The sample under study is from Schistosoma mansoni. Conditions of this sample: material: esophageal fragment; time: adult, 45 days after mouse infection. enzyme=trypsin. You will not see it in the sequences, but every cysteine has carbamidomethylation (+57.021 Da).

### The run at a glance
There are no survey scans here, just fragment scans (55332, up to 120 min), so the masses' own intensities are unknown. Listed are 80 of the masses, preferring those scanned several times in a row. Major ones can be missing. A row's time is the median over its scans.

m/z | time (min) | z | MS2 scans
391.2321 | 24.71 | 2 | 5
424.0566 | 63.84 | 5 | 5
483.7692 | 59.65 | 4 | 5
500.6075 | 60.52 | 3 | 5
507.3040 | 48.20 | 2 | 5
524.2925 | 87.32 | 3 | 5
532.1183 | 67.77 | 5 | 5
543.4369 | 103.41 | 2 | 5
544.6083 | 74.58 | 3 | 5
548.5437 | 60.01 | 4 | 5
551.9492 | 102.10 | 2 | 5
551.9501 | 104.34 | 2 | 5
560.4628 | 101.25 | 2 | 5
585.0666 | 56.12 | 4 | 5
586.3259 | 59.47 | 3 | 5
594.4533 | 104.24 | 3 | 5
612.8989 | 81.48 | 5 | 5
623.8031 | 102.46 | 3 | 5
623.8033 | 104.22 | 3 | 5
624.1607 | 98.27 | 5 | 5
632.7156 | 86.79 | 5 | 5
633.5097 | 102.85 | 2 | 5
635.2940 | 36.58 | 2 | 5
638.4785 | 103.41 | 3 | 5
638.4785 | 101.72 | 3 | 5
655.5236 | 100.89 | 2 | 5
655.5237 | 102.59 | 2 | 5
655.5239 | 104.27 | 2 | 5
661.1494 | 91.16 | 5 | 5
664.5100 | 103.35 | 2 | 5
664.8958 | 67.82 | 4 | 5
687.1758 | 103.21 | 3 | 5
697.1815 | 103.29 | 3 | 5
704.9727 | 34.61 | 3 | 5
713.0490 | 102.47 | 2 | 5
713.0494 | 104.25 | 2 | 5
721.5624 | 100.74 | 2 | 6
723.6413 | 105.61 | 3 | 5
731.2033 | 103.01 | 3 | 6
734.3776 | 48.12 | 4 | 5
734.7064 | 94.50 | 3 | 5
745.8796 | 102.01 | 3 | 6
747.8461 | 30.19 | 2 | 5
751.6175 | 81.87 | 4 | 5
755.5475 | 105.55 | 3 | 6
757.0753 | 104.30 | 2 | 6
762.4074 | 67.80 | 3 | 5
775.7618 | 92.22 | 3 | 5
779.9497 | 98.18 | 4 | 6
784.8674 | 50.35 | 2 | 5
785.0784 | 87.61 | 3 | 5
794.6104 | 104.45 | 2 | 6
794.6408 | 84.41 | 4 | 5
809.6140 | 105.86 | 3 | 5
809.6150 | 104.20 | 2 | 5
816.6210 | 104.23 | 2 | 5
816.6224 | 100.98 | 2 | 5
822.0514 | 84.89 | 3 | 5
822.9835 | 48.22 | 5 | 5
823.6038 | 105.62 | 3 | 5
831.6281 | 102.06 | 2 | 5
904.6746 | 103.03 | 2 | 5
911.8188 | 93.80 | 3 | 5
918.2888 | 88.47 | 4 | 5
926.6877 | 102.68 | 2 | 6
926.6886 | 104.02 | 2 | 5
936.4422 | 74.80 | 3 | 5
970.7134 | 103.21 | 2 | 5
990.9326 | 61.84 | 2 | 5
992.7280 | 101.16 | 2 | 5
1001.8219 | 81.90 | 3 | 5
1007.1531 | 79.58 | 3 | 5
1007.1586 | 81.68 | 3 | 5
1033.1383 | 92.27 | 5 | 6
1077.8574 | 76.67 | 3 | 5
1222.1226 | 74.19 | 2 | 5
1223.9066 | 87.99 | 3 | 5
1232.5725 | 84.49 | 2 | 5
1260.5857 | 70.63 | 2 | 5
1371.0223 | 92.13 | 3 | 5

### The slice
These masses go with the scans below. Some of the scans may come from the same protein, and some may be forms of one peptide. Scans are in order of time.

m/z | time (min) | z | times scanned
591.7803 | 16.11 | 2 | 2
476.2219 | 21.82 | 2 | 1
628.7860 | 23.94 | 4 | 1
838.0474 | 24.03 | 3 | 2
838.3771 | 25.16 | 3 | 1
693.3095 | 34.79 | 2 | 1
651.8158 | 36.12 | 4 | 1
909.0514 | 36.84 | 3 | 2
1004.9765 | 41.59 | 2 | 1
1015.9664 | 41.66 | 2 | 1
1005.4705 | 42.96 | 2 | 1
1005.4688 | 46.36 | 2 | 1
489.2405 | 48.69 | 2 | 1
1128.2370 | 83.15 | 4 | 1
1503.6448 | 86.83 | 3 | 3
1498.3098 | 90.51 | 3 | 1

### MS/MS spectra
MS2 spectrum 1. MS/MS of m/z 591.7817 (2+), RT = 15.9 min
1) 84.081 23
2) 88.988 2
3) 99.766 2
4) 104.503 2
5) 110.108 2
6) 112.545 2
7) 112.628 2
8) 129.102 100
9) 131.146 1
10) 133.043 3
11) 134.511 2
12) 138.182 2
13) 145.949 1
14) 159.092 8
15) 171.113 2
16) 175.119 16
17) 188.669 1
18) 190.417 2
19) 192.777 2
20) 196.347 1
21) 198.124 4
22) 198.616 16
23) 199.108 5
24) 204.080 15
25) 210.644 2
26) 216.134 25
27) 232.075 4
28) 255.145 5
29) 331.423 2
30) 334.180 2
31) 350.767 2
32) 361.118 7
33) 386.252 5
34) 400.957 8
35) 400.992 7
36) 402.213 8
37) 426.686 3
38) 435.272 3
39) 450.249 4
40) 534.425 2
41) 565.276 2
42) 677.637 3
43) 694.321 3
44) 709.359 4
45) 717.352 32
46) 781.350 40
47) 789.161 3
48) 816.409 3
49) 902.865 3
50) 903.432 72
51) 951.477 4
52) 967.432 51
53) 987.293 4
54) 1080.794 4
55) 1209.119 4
Putative peptide: SKWSEDM[Oxidation]KR (prob. 0.99)
From: Putative heat shock protein (G4V8X9)
Ion assignments: {"immonium K-NH3": 84.081, "immonium W": 159.092, "y1": 175.119, "b2-H2O": 198.124, "b2-NH3": 199.108, "b2": 216.134, "y3-CH4SO": 386.252, "b3": 402.213, "y3": 450.249, "y4": 565.276, "y5": 694.321, "y6-CH4SO": 717.352, "y6": 781.350, "y7-CH4SO": 903.432, "y7": 967.432}

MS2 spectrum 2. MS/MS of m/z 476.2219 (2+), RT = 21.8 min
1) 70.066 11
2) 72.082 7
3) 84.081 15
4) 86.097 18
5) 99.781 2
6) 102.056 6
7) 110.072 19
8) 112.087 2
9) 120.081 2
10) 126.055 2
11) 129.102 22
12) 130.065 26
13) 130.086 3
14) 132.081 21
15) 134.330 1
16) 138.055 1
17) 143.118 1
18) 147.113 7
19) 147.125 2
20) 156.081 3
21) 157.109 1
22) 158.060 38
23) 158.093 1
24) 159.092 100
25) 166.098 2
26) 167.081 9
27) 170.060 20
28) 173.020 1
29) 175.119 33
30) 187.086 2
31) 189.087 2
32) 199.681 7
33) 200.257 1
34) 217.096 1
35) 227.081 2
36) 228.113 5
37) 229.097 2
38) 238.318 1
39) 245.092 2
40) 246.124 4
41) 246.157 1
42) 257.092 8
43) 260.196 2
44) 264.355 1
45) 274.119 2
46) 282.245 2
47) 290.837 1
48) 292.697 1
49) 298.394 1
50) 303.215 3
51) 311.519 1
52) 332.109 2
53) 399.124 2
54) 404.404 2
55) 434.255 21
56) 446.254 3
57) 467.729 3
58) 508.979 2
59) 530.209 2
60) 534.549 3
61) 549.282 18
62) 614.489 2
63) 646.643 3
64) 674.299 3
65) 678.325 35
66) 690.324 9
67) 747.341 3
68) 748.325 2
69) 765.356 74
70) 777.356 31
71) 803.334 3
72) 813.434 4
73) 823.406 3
Putative peptide: WSEDMKR (prob. 0.99)
From: Putative heat shock protein (G4V8X9)
Ion assignments: {"immonium K-NH3": 84.081, "immonium E": 102.056, "immonium R-NH3": 112.087, "y1-H2O": 157.109, "y1-NH3": 158.093, "immonium W": 159.092, "y1": 175.119, "a2": 246.124, "b2": 274.119, "y2": 303.215, "internal SED": 332.109, "y3": 434.255, "y4": 549.282, "y5": 678.325, "y6-H2O": 747.341, "y6-NH3": 748.325, "y6": 765.356}

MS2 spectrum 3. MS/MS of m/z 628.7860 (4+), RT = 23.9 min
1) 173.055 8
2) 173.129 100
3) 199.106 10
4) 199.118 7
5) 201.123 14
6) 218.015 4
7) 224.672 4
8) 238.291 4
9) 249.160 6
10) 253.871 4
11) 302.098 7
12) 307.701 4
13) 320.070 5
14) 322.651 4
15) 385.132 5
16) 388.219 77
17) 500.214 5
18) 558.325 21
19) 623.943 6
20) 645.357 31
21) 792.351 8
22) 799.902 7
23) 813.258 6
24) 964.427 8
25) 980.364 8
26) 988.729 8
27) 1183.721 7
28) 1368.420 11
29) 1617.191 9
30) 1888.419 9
Putative peptide: TVDGETTTTSSHSSSSSNTSGLPGSK (prob. 0.60)
From: Putative heat shock protein (G4V8X9), if the peptide is right
Ion assignments: {"internal DG": 173.055, "a2": 173.129, "b2": 201.123, "internal DGE": 302.098, "y4": 388.219, "y6": 558.325, "y7": 645.357}

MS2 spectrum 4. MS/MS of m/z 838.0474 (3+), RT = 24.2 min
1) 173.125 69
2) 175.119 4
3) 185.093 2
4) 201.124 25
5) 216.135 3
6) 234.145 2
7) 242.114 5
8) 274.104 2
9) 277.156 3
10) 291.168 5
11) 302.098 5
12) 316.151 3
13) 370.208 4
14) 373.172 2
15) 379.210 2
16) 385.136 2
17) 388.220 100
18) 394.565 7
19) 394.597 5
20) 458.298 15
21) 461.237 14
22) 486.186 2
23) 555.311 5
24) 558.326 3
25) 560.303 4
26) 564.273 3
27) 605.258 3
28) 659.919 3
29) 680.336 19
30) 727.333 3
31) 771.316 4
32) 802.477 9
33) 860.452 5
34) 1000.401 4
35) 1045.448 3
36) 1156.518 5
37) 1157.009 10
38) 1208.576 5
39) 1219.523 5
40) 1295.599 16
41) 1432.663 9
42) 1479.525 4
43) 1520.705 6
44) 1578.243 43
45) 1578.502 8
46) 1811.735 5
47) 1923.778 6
Putative peptide: TVDGETTTTSSHSSSSSNTSGLPGSK (prob. 0.90)
From: Putative heat shock protein (G4V8X9)
Ion assignments: {"b2": 201.124, "y2-H2O": 216.135, "y2": 234.145, "internal PGS": 242.114, "y3": 291.168, "internal DGE": 302.098, "b3": 316.151, "y4-H2O": 370.208, "b4": 373.172, "y4": 388.220, "y6": 558.326, "y9": 860.452, "y24++": 1156.518, "y13": 1208.576, "y14": 1295.599, "y15": 1432.663}

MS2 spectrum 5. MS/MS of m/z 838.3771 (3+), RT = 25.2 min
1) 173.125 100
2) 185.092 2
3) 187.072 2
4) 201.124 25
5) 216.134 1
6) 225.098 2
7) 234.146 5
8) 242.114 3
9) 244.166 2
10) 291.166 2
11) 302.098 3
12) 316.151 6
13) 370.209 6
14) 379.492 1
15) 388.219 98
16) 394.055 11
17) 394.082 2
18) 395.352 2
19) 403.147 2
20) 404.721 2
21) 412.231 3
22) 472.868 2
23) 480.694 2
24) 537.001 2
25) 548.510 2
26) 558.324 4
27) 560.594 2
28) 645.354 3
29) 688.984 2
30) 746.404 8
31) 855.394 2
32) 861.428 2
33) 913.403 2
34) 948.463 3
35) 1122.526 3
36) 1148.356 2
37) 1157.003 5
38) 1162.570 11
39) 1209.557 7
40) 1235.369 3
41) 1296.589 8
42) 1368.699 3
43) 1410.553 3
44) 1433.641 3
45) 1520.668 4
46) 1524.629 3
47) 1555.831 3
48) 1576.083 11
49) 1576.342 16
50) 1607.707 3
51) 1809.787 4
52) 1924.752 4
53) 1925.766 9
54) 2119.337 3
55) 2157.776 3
Compared with scan 4, the neutral mass is about 0.99 Da heavier. Recurring here: that scan's b2, b3, y2, y3, y4 and y6. Shifted by that mass, divided by the ion's charge: that scan's y9 to 861.428, y13 to 1209.557, y14 to 1296.589, y15 to 1433.641, y24++ to 1157.003.
Putative peptide: TVDGETTTTSSHSSSSSN[Deamidated]TSGLPGSK (prob. 0.99)
From: Putative heat shock protein (G4V8X9)
Ion assignments: {"a2": 173.125, "internal GE": 187.072, "b2": 201.124, "y2-H2O": 216.134, "internal SH": 225.098, "y2": 234.146, "internal PGS": 242.114, "y3": 291.166, "internal DGE": 302.098, "b3": 316.151, "y4-H2O": 370.209, "y4": 388.219, "internal DGET": 403.147, "y6": 558.324, "y7": 645.354, "y8": 746.404, "y9": 861.428, "y10": 948.463, "y12": 1122.526, "y24++": 1157.003, "y13": 1209.557, "y14": 1296.589, "y15": 1433.641, "y16": 1520.668, "y17": 1607.707, "y19": 1809.787}

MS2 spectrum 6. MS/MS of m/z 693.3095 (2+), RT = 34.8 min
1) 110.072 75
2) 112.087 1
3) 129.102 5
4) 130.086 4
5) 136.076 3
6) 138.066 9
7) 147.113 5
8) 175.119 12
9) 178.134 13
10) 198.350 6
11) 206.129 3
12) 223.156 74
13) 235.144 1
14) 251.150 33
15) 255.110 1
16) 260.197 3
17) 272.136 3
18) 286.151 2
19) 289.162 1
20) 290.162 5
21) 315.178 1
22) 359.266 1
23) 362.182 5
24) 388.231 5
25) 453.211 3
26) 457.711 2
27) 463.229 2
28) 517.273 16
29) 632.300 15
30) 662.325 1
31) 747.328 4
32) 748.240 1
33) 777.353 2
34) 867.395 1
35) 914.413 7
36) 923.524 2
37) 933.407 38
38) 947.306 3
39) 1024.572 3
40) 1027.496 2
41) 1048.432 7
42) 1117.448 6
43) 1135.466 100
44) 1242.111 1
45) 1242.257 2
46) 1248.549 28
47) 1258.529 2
Putative peptide: HISDWDDEVNR (prob. 0.99)
From: Putative heat shock protein (G4V8X9)
Ion assignments: {"immonium H": 110.072, "immonium R-NH3": 112.087, "y1": 175.119, "a2": 223.156, "b2": 251.150, "y2-NH3": 272.136, "y2": 289.162, "y3": 388.231, "b4": 453.211, "y4": 517.273, "y5": 632.300, "y6": 747.328, "y7": 933.407, "y8": 1048.432, "y9-H2O": 1117.448, "y9": 1135.466, "y10": 1248.549}

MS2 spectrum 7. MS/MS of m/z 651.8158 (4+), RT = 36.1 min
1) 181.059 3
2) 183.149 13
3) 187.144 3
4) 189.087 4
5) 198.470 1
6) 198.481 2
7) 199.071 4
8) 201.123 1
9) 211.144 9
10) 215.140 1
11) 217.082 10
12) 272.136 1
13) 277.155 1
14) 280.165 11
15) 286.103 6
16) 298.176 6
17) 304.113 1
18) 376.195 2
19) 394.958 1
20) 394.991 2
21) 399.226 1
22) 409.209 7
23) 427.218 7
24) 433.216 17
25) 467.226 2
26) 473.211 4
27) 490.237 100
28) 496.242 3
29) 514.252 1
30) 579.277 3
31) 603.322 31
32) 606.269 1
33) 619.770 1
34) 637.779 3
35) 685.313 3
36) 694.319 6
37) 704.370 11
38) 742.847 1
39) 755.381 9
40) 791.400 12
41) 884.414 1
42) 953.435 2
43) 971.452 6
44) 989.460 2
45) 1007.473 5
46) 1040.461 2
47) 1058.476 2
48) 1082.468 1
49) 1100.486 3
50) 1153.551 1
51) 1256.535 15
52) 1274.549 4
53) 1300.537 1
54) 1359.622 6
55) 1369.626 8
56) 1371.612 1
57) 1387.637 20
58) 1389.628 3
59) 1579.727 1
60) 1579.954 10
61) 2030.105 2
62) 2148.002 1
Putative peptide: TDIHKN[Deamidated]SSSESSIPLSESTIGGSNR (prob. 0.75)
From: Putative heat shock protein (G4V8X9), if the peptide is right
Ion assignments: {"internal IP-CO": 183.149, "internal TI-CO": 187.144, "a2": 189.087, "b2-H2O": 199.071, "internal SI": 201.123, "internal IP": 211.144, "internal TI": 215.140, "b2": 217.082, "y2-NH3": 272.136, "internal SIP-H2O": 280.165, "internal SSE-H2O": 286.103, "internal SIP": 298.176, "internal SSE": 304.113, "y3": 376.195, "internal PLSE": 427.218, "y4": 433.216, "b4": 467.226, "y5-NH3": 473.211, "y5": 490.237, "internal PLSES": 514.252, "y6": 603.322, "b12++": 637.779, "b13-H2O++": 685.313, "b13++": 694.319, "y7": 704.370, "b14++": 742.847, "y8": 791.400, "b8": 884.414, "b9-H2O": 953.435, "b9": 971.452, "y10-H2O": 989.460, "y10": 1007.473, "b10-H2O": 1082.468, "b10": 1100.486, "b12-H2O": 1256.535, "b12": 1274.549, "b13-H2O": 1369.626, "b13": 1387.637}

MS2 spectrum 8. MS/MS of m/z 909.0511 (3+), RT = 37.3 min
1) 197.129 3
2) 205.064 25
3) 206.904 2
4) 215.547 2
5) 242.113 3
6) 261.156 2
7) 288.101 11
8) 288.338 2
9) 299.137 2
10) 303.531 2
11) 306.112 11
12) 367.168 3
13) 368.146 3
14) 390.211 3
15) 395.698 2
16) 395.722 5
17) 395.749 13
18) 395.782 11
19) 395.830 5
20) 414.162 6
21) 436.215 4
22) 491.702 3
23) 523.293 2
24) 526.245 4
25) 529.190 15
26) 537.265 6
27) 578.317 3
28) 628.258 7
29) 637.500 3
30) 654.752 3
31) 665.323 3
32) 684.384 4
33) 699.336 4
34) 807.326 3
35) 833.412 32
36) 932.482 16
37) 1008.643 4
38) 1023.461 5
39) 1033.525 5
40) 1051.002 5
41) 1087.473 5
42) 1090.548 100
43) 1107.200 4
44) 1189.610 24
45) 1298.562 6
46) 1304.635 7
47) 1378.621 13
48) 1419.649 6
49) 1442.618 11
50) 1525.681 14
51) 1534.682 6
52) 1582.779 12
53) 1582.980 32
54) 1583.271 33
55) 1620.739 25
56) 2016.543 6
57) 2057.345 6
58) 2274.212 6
Putative peptide: M[Oxidation]GTMSSFGPSHFSGPNSSTM[Oxidation]QTSSSR (prob. 0.90)
From: Putative heat shock protein (G4V8X9)
Ion assignments: {"b2": 205.064, "b3-CH4SO": 242.113, "b3-H2O": 288.101, "b3": 306.112, "y4": 436.215, "y5": 537.265, "y6": 665.323, "y10": 1087.473, "y12": 1298.562, "y14-CH4SO": 1378.621, "y14": 1442.618, "y15-CH4SO": 1525.681}

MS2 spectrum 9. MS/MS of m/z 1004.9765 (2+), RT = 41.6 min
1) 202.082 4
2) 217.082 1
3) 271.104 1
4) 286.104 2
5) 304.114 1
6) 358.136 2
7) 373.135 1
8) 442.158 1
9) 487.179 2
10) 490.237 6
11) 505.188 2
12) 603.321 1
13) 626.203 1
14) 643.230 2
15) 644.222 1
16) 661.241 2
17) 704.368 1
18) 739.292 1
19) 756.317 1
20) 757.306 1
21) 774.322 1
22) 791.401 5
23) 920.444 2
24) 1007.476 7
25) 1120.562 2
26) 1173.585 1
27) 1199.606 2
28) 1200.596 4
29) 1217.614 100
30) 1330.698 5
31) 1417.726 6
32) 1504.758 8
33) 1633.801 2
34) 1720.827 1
Putative peptide: NSSSESSIPLSESTIGGSNR (prob. 0.99)
From: Putative heat shock protein (G4V8X9)
Ion assignments: {"b2": 202.082, "internal SE": 217.082, "b3-H2O": 271.104, "internal SSE-H2O": 286.104, "internal SSE": 304.114, "b4-H2O": 358.136, "b5-H2O": 487.179, "y5": 490.237, "b5": 505.188, "y6": 603.321, "b7-H2O": 661.241, "y7": 704.368, "b8-H2O": 774.322, "y8": 791.401, "y9": 920.444, "y10": 1007.476, "y11": 1120.562, "y12-H2O": 1199.606, "y12-NH3": 1200.596, "y12": 1217.614, "y13": 1330.698, "y14": 1417.726, "y15": 1504.758, "y16": 1633.801, "y17": 1720.827}

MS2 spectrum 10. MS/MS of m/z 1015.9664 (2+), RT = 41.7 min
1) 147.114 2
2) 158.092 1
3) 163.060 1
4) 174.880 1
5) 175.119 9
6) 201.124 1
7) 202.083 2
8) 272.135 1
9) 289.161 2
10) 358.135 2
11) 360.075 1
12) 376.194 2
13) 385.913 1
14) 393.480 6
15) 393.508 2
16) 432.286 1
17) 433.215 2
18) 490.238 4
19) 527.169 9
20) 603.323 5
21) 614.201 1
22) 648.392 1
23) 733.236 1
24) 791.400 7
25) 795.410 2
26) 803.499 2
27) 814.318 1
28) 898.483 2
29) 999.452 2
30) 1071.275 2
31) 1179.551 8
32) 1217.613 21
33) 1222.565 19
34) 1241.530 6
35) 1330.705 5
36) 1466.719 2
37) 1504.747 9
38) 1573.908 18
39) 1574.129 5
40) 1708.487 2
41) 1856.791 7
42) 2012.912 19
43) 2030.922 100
Against scan 9, this peptide measures about 21.98 Da heavier. Shared peaks include that scan's b2, y5, y6, y8, y12, y13 and y15. Shifted by that mass: that scan's b5 to 527.169.
Putative peptide: NSSSESSIPLSESTIGGSNR plus a sodium ion in place of a proton (+21.982 Da), site not determined (prob. 0.90)
From: Putative heat shock protein (G4V8X9)
Ion assignments: {"y1-NH3": 158.092, "y1": 175.119, "b2": 202.083, "y2-NH3": 272.135, "y2": 289.161, "b4-H2O": 358.135, "y3": 376.194, "y4": 433.215, "y5": 490.238, "b5": 527.169, "y6": 603.323, "b6": 614.201, "y8": 791.400, "b8": 814.318, "y12": 1217.613, "y13": 1330.705, "y15": 1504.747, "b19": 1856.791, "prec": 2030.922}

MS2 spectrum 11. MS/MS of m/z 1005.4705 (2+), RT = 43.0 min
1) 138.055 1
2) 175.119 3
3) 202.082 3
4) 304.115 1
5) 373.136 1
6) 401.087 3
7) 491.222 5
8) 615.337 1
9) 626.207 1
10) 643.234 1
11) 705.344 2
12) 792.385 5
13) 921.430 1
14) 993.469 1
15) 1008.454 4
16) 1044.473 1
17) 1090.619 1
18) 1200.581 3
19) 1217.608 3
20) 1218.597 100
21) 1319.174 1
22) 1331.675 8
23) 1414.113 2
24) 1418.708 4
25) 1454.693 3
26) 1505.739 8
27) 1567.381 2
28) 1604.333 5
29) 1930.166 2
Relative to scan 9, this peptide measures about 0.99 Da heavier. Shared peaks include scan 9's b2. Moved by the same mass: that scan's y5 to 491.222, y7 to 705.344, y8 to 792.385, y9 to 921.430, y10 to 1008.454.
Putative peptide: NSSSESSIPLSESTIGGSN[Deamidated]R (prob. 0.90)
From: Putative heat shock protein (G4V8X9)
Ion assignments: {"y1": 175.119, "b2": 202.082, "internal SSE": 304.115, "y5": 491.222, "y7": 705.344, "y8": 792.385, "y9": 921.430, "y10": 1008.454, "y12-H2O": 1200.581, "y12": 1218.597, "y13": 1331.675, "y14": 1418.708, "y15": 1505.739}

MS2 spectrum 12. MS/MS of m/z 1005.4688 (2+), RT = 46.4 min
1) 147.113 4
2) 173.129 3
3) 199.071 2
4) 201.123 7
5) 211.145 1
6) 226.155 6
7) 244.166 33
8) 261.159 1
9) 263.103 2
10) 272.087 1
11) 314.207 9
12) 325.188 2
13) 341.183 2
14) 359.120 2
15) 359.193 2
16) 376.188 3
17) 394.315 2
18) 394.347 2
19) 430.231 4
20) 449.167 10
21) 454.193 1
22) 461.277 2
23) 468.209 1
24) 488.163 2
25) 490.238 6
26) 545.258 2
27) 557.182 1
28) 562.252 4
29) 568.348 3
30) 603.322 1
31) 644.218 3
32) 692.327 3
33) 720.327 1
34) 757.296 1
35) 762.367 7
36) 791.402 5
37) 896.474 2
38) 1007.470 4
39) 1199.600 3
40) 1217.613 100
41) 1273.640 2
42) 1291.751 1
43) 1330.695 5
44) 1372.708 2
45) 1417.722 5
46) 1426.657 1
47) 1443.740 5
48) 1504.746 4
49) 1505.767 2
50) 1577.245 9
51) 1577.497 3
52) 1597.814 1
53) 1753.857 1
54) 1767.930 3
Against scan 9, the neutral mass is about 0.98 Da heavier. Recurring here: scan 9's y5, y6, y8, y10, y12, y13, y14 and y15.
Putative peptide: N[Deamidated]SSSESSIPLSESTIGGSNR (prob. 0.85)
From: Putative heat shock protein (G4V8X9)
Ion assignments: {"internal SI-CO": 173.129, "internal SI": 201.123, "internal IP": 211.145, "b3-H2O": 272.087, "b4-H2O": 359.120, "internal STIG": 359.193, "y3": 376.188, "b5-H2O": 488.163, "y5": 490.238, "y6": 603.322, "y8": 791.402, "y10": 1007.470, "y12-H2O": 1199.600, "y12": 1217.613, "y13": 1330.695, "y14": 1417.722, "y15": 1504.746}

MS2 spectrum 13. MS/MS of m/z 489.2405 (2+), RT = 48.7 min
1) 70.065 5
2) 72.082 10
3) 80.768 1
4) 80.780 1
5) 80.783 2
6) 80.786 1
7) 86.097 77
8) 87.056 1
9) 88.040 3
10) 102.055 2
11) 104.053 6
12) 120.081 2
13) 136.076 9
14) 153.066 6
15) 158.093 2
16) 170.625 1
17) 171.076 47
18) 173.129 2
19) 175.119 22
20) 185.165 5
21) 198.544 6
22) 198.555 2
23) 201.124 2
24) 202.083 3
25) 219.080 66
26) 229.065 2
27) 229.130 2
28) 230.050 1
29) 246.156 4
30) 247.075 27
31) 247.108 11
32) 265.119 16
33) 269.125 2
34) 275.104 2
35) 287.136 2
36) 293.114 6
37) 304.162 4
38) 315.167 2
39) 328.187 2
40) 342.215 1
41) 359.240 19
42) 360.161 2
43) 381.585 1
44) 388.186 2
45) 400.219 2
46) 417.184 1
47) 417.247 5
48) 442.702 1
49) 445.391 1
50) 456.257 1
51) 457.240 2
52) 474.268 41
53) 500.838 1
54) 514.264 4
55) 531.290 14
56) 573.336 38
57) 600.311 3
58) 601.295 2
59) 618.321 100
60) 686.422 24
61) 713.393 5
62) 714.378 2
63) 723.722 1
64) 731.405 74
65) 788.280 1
Putative peptide: DMLSNLER (prob. 0.99)
From: Putative heat shock protein (G4V8X9)
Ion assignments: {"immonium L/I": 86.097, "immonium N": 87.056, "a1": 88.040, "immonium E": 102.055, "immonium M": 104.053, "y1-NH3": 158.093, "internal LS-CO": 173.129, "y1": 175.119, "internal LS": 201.124, "internal SN": 202.083, "a2": 219.080, "b2-H2O": 229.065, "b2": 247.075, "y2-NH3": 287.136, "y2": 304.162, "internal LSN": 315.167, "b3": 360.161, "y3-NH3": 400.219, "y3": 417.247, "y4-NH3": 514.264, "y4": 531.290, "y5-H2O": 600.311, "y5-NH3": 601.295, "y5": 618.321, "y6-H2O": 713.393, "y6-NH3": 714.378, "y6": 731.405}
Further peaks fit a co-eluting peptide: EYLVDLAR (2+, m/z 489.77): y2 246.156, b2 293.114, y3 359.240, y4 474.268, y5 573.336, y6 686.422

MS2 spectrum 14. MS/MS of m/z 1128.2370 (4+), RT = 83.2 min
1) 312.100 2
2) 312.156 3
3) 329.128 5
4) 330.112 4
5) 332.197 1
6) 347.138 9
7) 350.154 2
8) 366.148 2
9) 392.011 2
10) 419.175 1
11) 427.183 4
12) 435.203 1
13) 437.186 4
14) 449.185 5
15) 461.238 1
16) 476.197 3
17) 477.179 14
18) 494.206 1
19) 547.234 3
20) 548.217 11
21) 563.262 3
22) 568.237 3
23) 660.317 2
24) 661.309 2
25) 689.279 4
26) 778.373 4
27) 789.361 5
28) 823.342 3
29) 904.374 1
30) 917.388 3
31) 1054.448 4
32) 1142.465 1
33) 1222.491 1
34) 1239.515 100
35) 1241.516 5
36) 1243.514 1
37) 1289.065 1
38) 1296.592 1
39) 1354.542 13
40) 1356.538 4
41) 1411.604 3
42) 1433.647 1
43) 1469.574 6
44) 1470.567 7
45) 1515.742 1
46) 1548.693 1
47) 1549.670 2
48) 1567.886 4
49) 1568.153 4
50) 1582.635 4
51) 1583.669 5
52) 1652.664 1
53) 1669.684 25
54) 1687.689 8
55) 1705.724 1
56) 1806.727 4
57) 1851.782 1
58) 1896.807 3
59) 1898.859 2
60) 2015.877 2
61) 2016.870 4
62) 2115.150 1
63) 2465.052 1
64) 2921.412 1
Putative peptide: QSMFALEPVDDFDLDHWGNFEPIHSLDDPSTMMEQMER (prob. 0.90)
From: Putative heat shock protein (G4V8X9)
Ion assignments: {"internal PVD": 312.156, "b3-H2O": 329.128, "b3-NH3": 330.112, "internal FAL": 332.197, "b3": 347.138, "internal MFA": 350.154, "internal SMF": 366.148, "internal PVDD": 427.183, "y3": 435.203, "internal SMFA": 437.186, "internal FALE": 461.238, "b4-H2O": 476.197, "b4-NH3": 477.179, "b4": 494.206, "b5-H2O": 547.234, "b5-NH3": 548.217, "y4": 563.262, "b6-H2O": 660.317, "b6-NH3": 661.309, "internal PVDDFD": 689.279, "b7-H2O": 789.361, "y6": 823.342, "y9": 1142.465, "y10-NH3": 1222.491, "y10": 1239.515, "y11": 1354.542, "y12": 1469.574, "y12 M+1": 1470.567, "y13": 1582.635, "y14-NH3": 1652.664, "y14": 1669.684, "b15-H2O": 1705.724, "y15": 1806.727, "y17": 2016.870}

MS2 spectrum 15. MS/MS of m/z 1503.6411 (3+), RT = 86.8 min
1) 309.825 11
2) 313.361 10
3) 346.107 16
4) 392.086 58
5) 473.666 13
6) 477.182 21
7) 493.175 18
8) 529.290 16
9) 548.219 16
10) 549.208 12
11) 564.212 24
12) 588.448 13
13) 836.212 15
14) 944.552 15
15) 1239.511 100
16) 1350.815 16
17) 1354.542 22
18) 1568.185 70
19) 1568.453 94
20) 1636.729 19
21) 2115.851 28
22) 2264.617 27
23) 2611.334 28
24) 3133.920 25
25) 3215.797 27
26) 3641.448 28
Putative peptide: [Gln->pyro-Glu]-QSM[Oxidation]FALEPVDDFDLDHWGNFEPIHSLDDPSTMMEQMER (prob. 0.60)
From: Putative heat shock protein (G4V8X9), if the peptide is right
Ion assignments: {"b3": 346.107, "b4": 493.175, "internal PSTMM": 548.219, "b5": 564.212, "y10": 1239.511, "y11": 1354.542}

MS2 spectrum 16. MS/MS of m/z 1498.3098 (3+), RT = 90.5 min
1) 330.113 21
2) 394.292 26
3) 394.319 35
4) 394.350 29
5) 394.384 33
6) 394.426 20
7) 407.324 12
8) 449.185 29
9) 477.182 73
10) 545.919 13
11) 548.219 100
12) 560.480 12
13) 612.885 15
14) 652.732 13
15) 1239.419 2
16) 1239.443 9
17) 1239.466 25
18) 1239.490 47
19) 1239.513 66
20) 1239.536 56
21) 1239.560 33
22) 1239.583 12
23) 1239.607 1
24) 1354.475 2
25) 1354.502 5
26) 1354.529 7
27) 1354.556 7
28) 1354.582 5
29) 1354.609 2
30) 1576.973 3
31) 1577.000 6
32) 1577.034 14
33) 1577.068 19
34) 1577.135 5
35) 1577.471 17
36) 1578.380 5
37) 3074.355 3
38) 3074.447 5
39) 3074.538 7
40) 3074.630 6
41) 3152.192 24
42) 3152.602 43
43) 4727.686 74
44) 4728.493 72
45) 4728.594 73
Putative peptide: [Gln->pyro-Glu]-QSMFALEPVDDFDLDHWGNFEPIHSLDDPSTMMEQMER (prob. 0.60)
From: Putative heat shock protein (G4V8X9), if the peptide is right
Ion assignments: {"b3": 330.113, "a4": 449.185, "b4": 477.182, "b5": 548.219, "y10": 1239.513, "y11": 1354.556}

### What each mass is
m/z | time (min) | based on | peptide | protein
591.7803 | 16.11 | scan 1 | SKWSEDM[Oxidation]KR | Putative heat shock protein (G4V8X9)
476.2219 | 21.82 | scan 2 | WSEDMKR | Putative heat shock protein (G4V8X9)
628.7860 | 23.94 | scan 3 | TVDGETTTTSSHSSSSSNTSGLPGSK (uncertain) | Putative heat shock protein (G4V8X9), if the peptide is right
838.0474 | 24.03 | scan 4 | TVDGETTTTSSHSSSSSNTSGLPGSK | Putative heat shock protein (G4V8X9)
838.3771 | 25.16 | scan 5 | TVDGETTTTSSHSSSSSN[Deamidated]TSGLPGSK | Putative heat shock protein (G4V8X9)
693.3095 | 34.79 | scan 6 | HISDWDDEVNR | Putative heat shock protein (G4V8X9)
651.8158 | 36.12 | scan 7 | TDIHKN[Deamidated]SSSESSIPLSESTIGGSNR (uncertain) | Putative heat shock protein (G4V8X9), if the peptide is right
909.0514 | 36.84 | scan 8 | M[Oxidation]GTMSSFGPSHFSGPNSSTM[Oxidation]QTSSSR | Putative heat shock protein (G4V8X9)
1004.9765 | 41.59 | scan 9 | NSSSESSIPLSESTIGGSNR | Putative heat shock protein (G4V8X9)
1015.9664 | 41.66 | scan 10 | NSSSESSIPLSESTIGGSNR, carrying a sodium ion in place of a proton (+21.982 Da) at an undetermined site | Putative heat shock protein (G4V8X9)
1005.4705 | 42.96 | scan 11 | NSSSESSIPLSESTIGGSN[Deamidated]R | Putative heat shock protein (G4V8X9)
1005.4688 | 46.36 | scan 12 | N[Deamidated]SSSESSIPLSESTIGGSNR | Putative heat shock protein (G4V8X9)
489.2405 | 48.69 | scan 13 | DMLSNLER | Putative heat shock protein (G4V8X9)
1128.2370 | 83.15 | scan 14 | QSMFALEPVDDFDLDHWGNFEPIHSLDDPSTMMEQMER | Putative heat shock protein (G4V8X9)
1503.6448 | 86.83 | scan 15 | [Gln->pyro-Glu]-QSM[Oxidation]FALEPVDDFDLDHWGNFEPIHSLDDPSTMMEQMER (uncertain) | Putative heat shock protein (G4V8X9), if the peptide is right
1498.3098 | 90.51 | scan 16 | [Gln->pyro-Glu]-QSMFALEPVDDFDLDHWGNFEPIHSLDDPSTMMEQMER (uncertain) | Putative heat shock protein (G4V8X9), if the peptide is right

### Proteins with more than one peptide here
- Scans 1, 2, 4, 5, 6, 8, 9, 10, 11, 12, 13 and 14: 8 peptides of Putative heat shock protein (G4V8X9). These scans cover residues 25-32, 45-75, 82-90, 93-130, 139-164 and 195-220 of its 467 residues. Scans 3, 7, 15 and 16 may belong here too.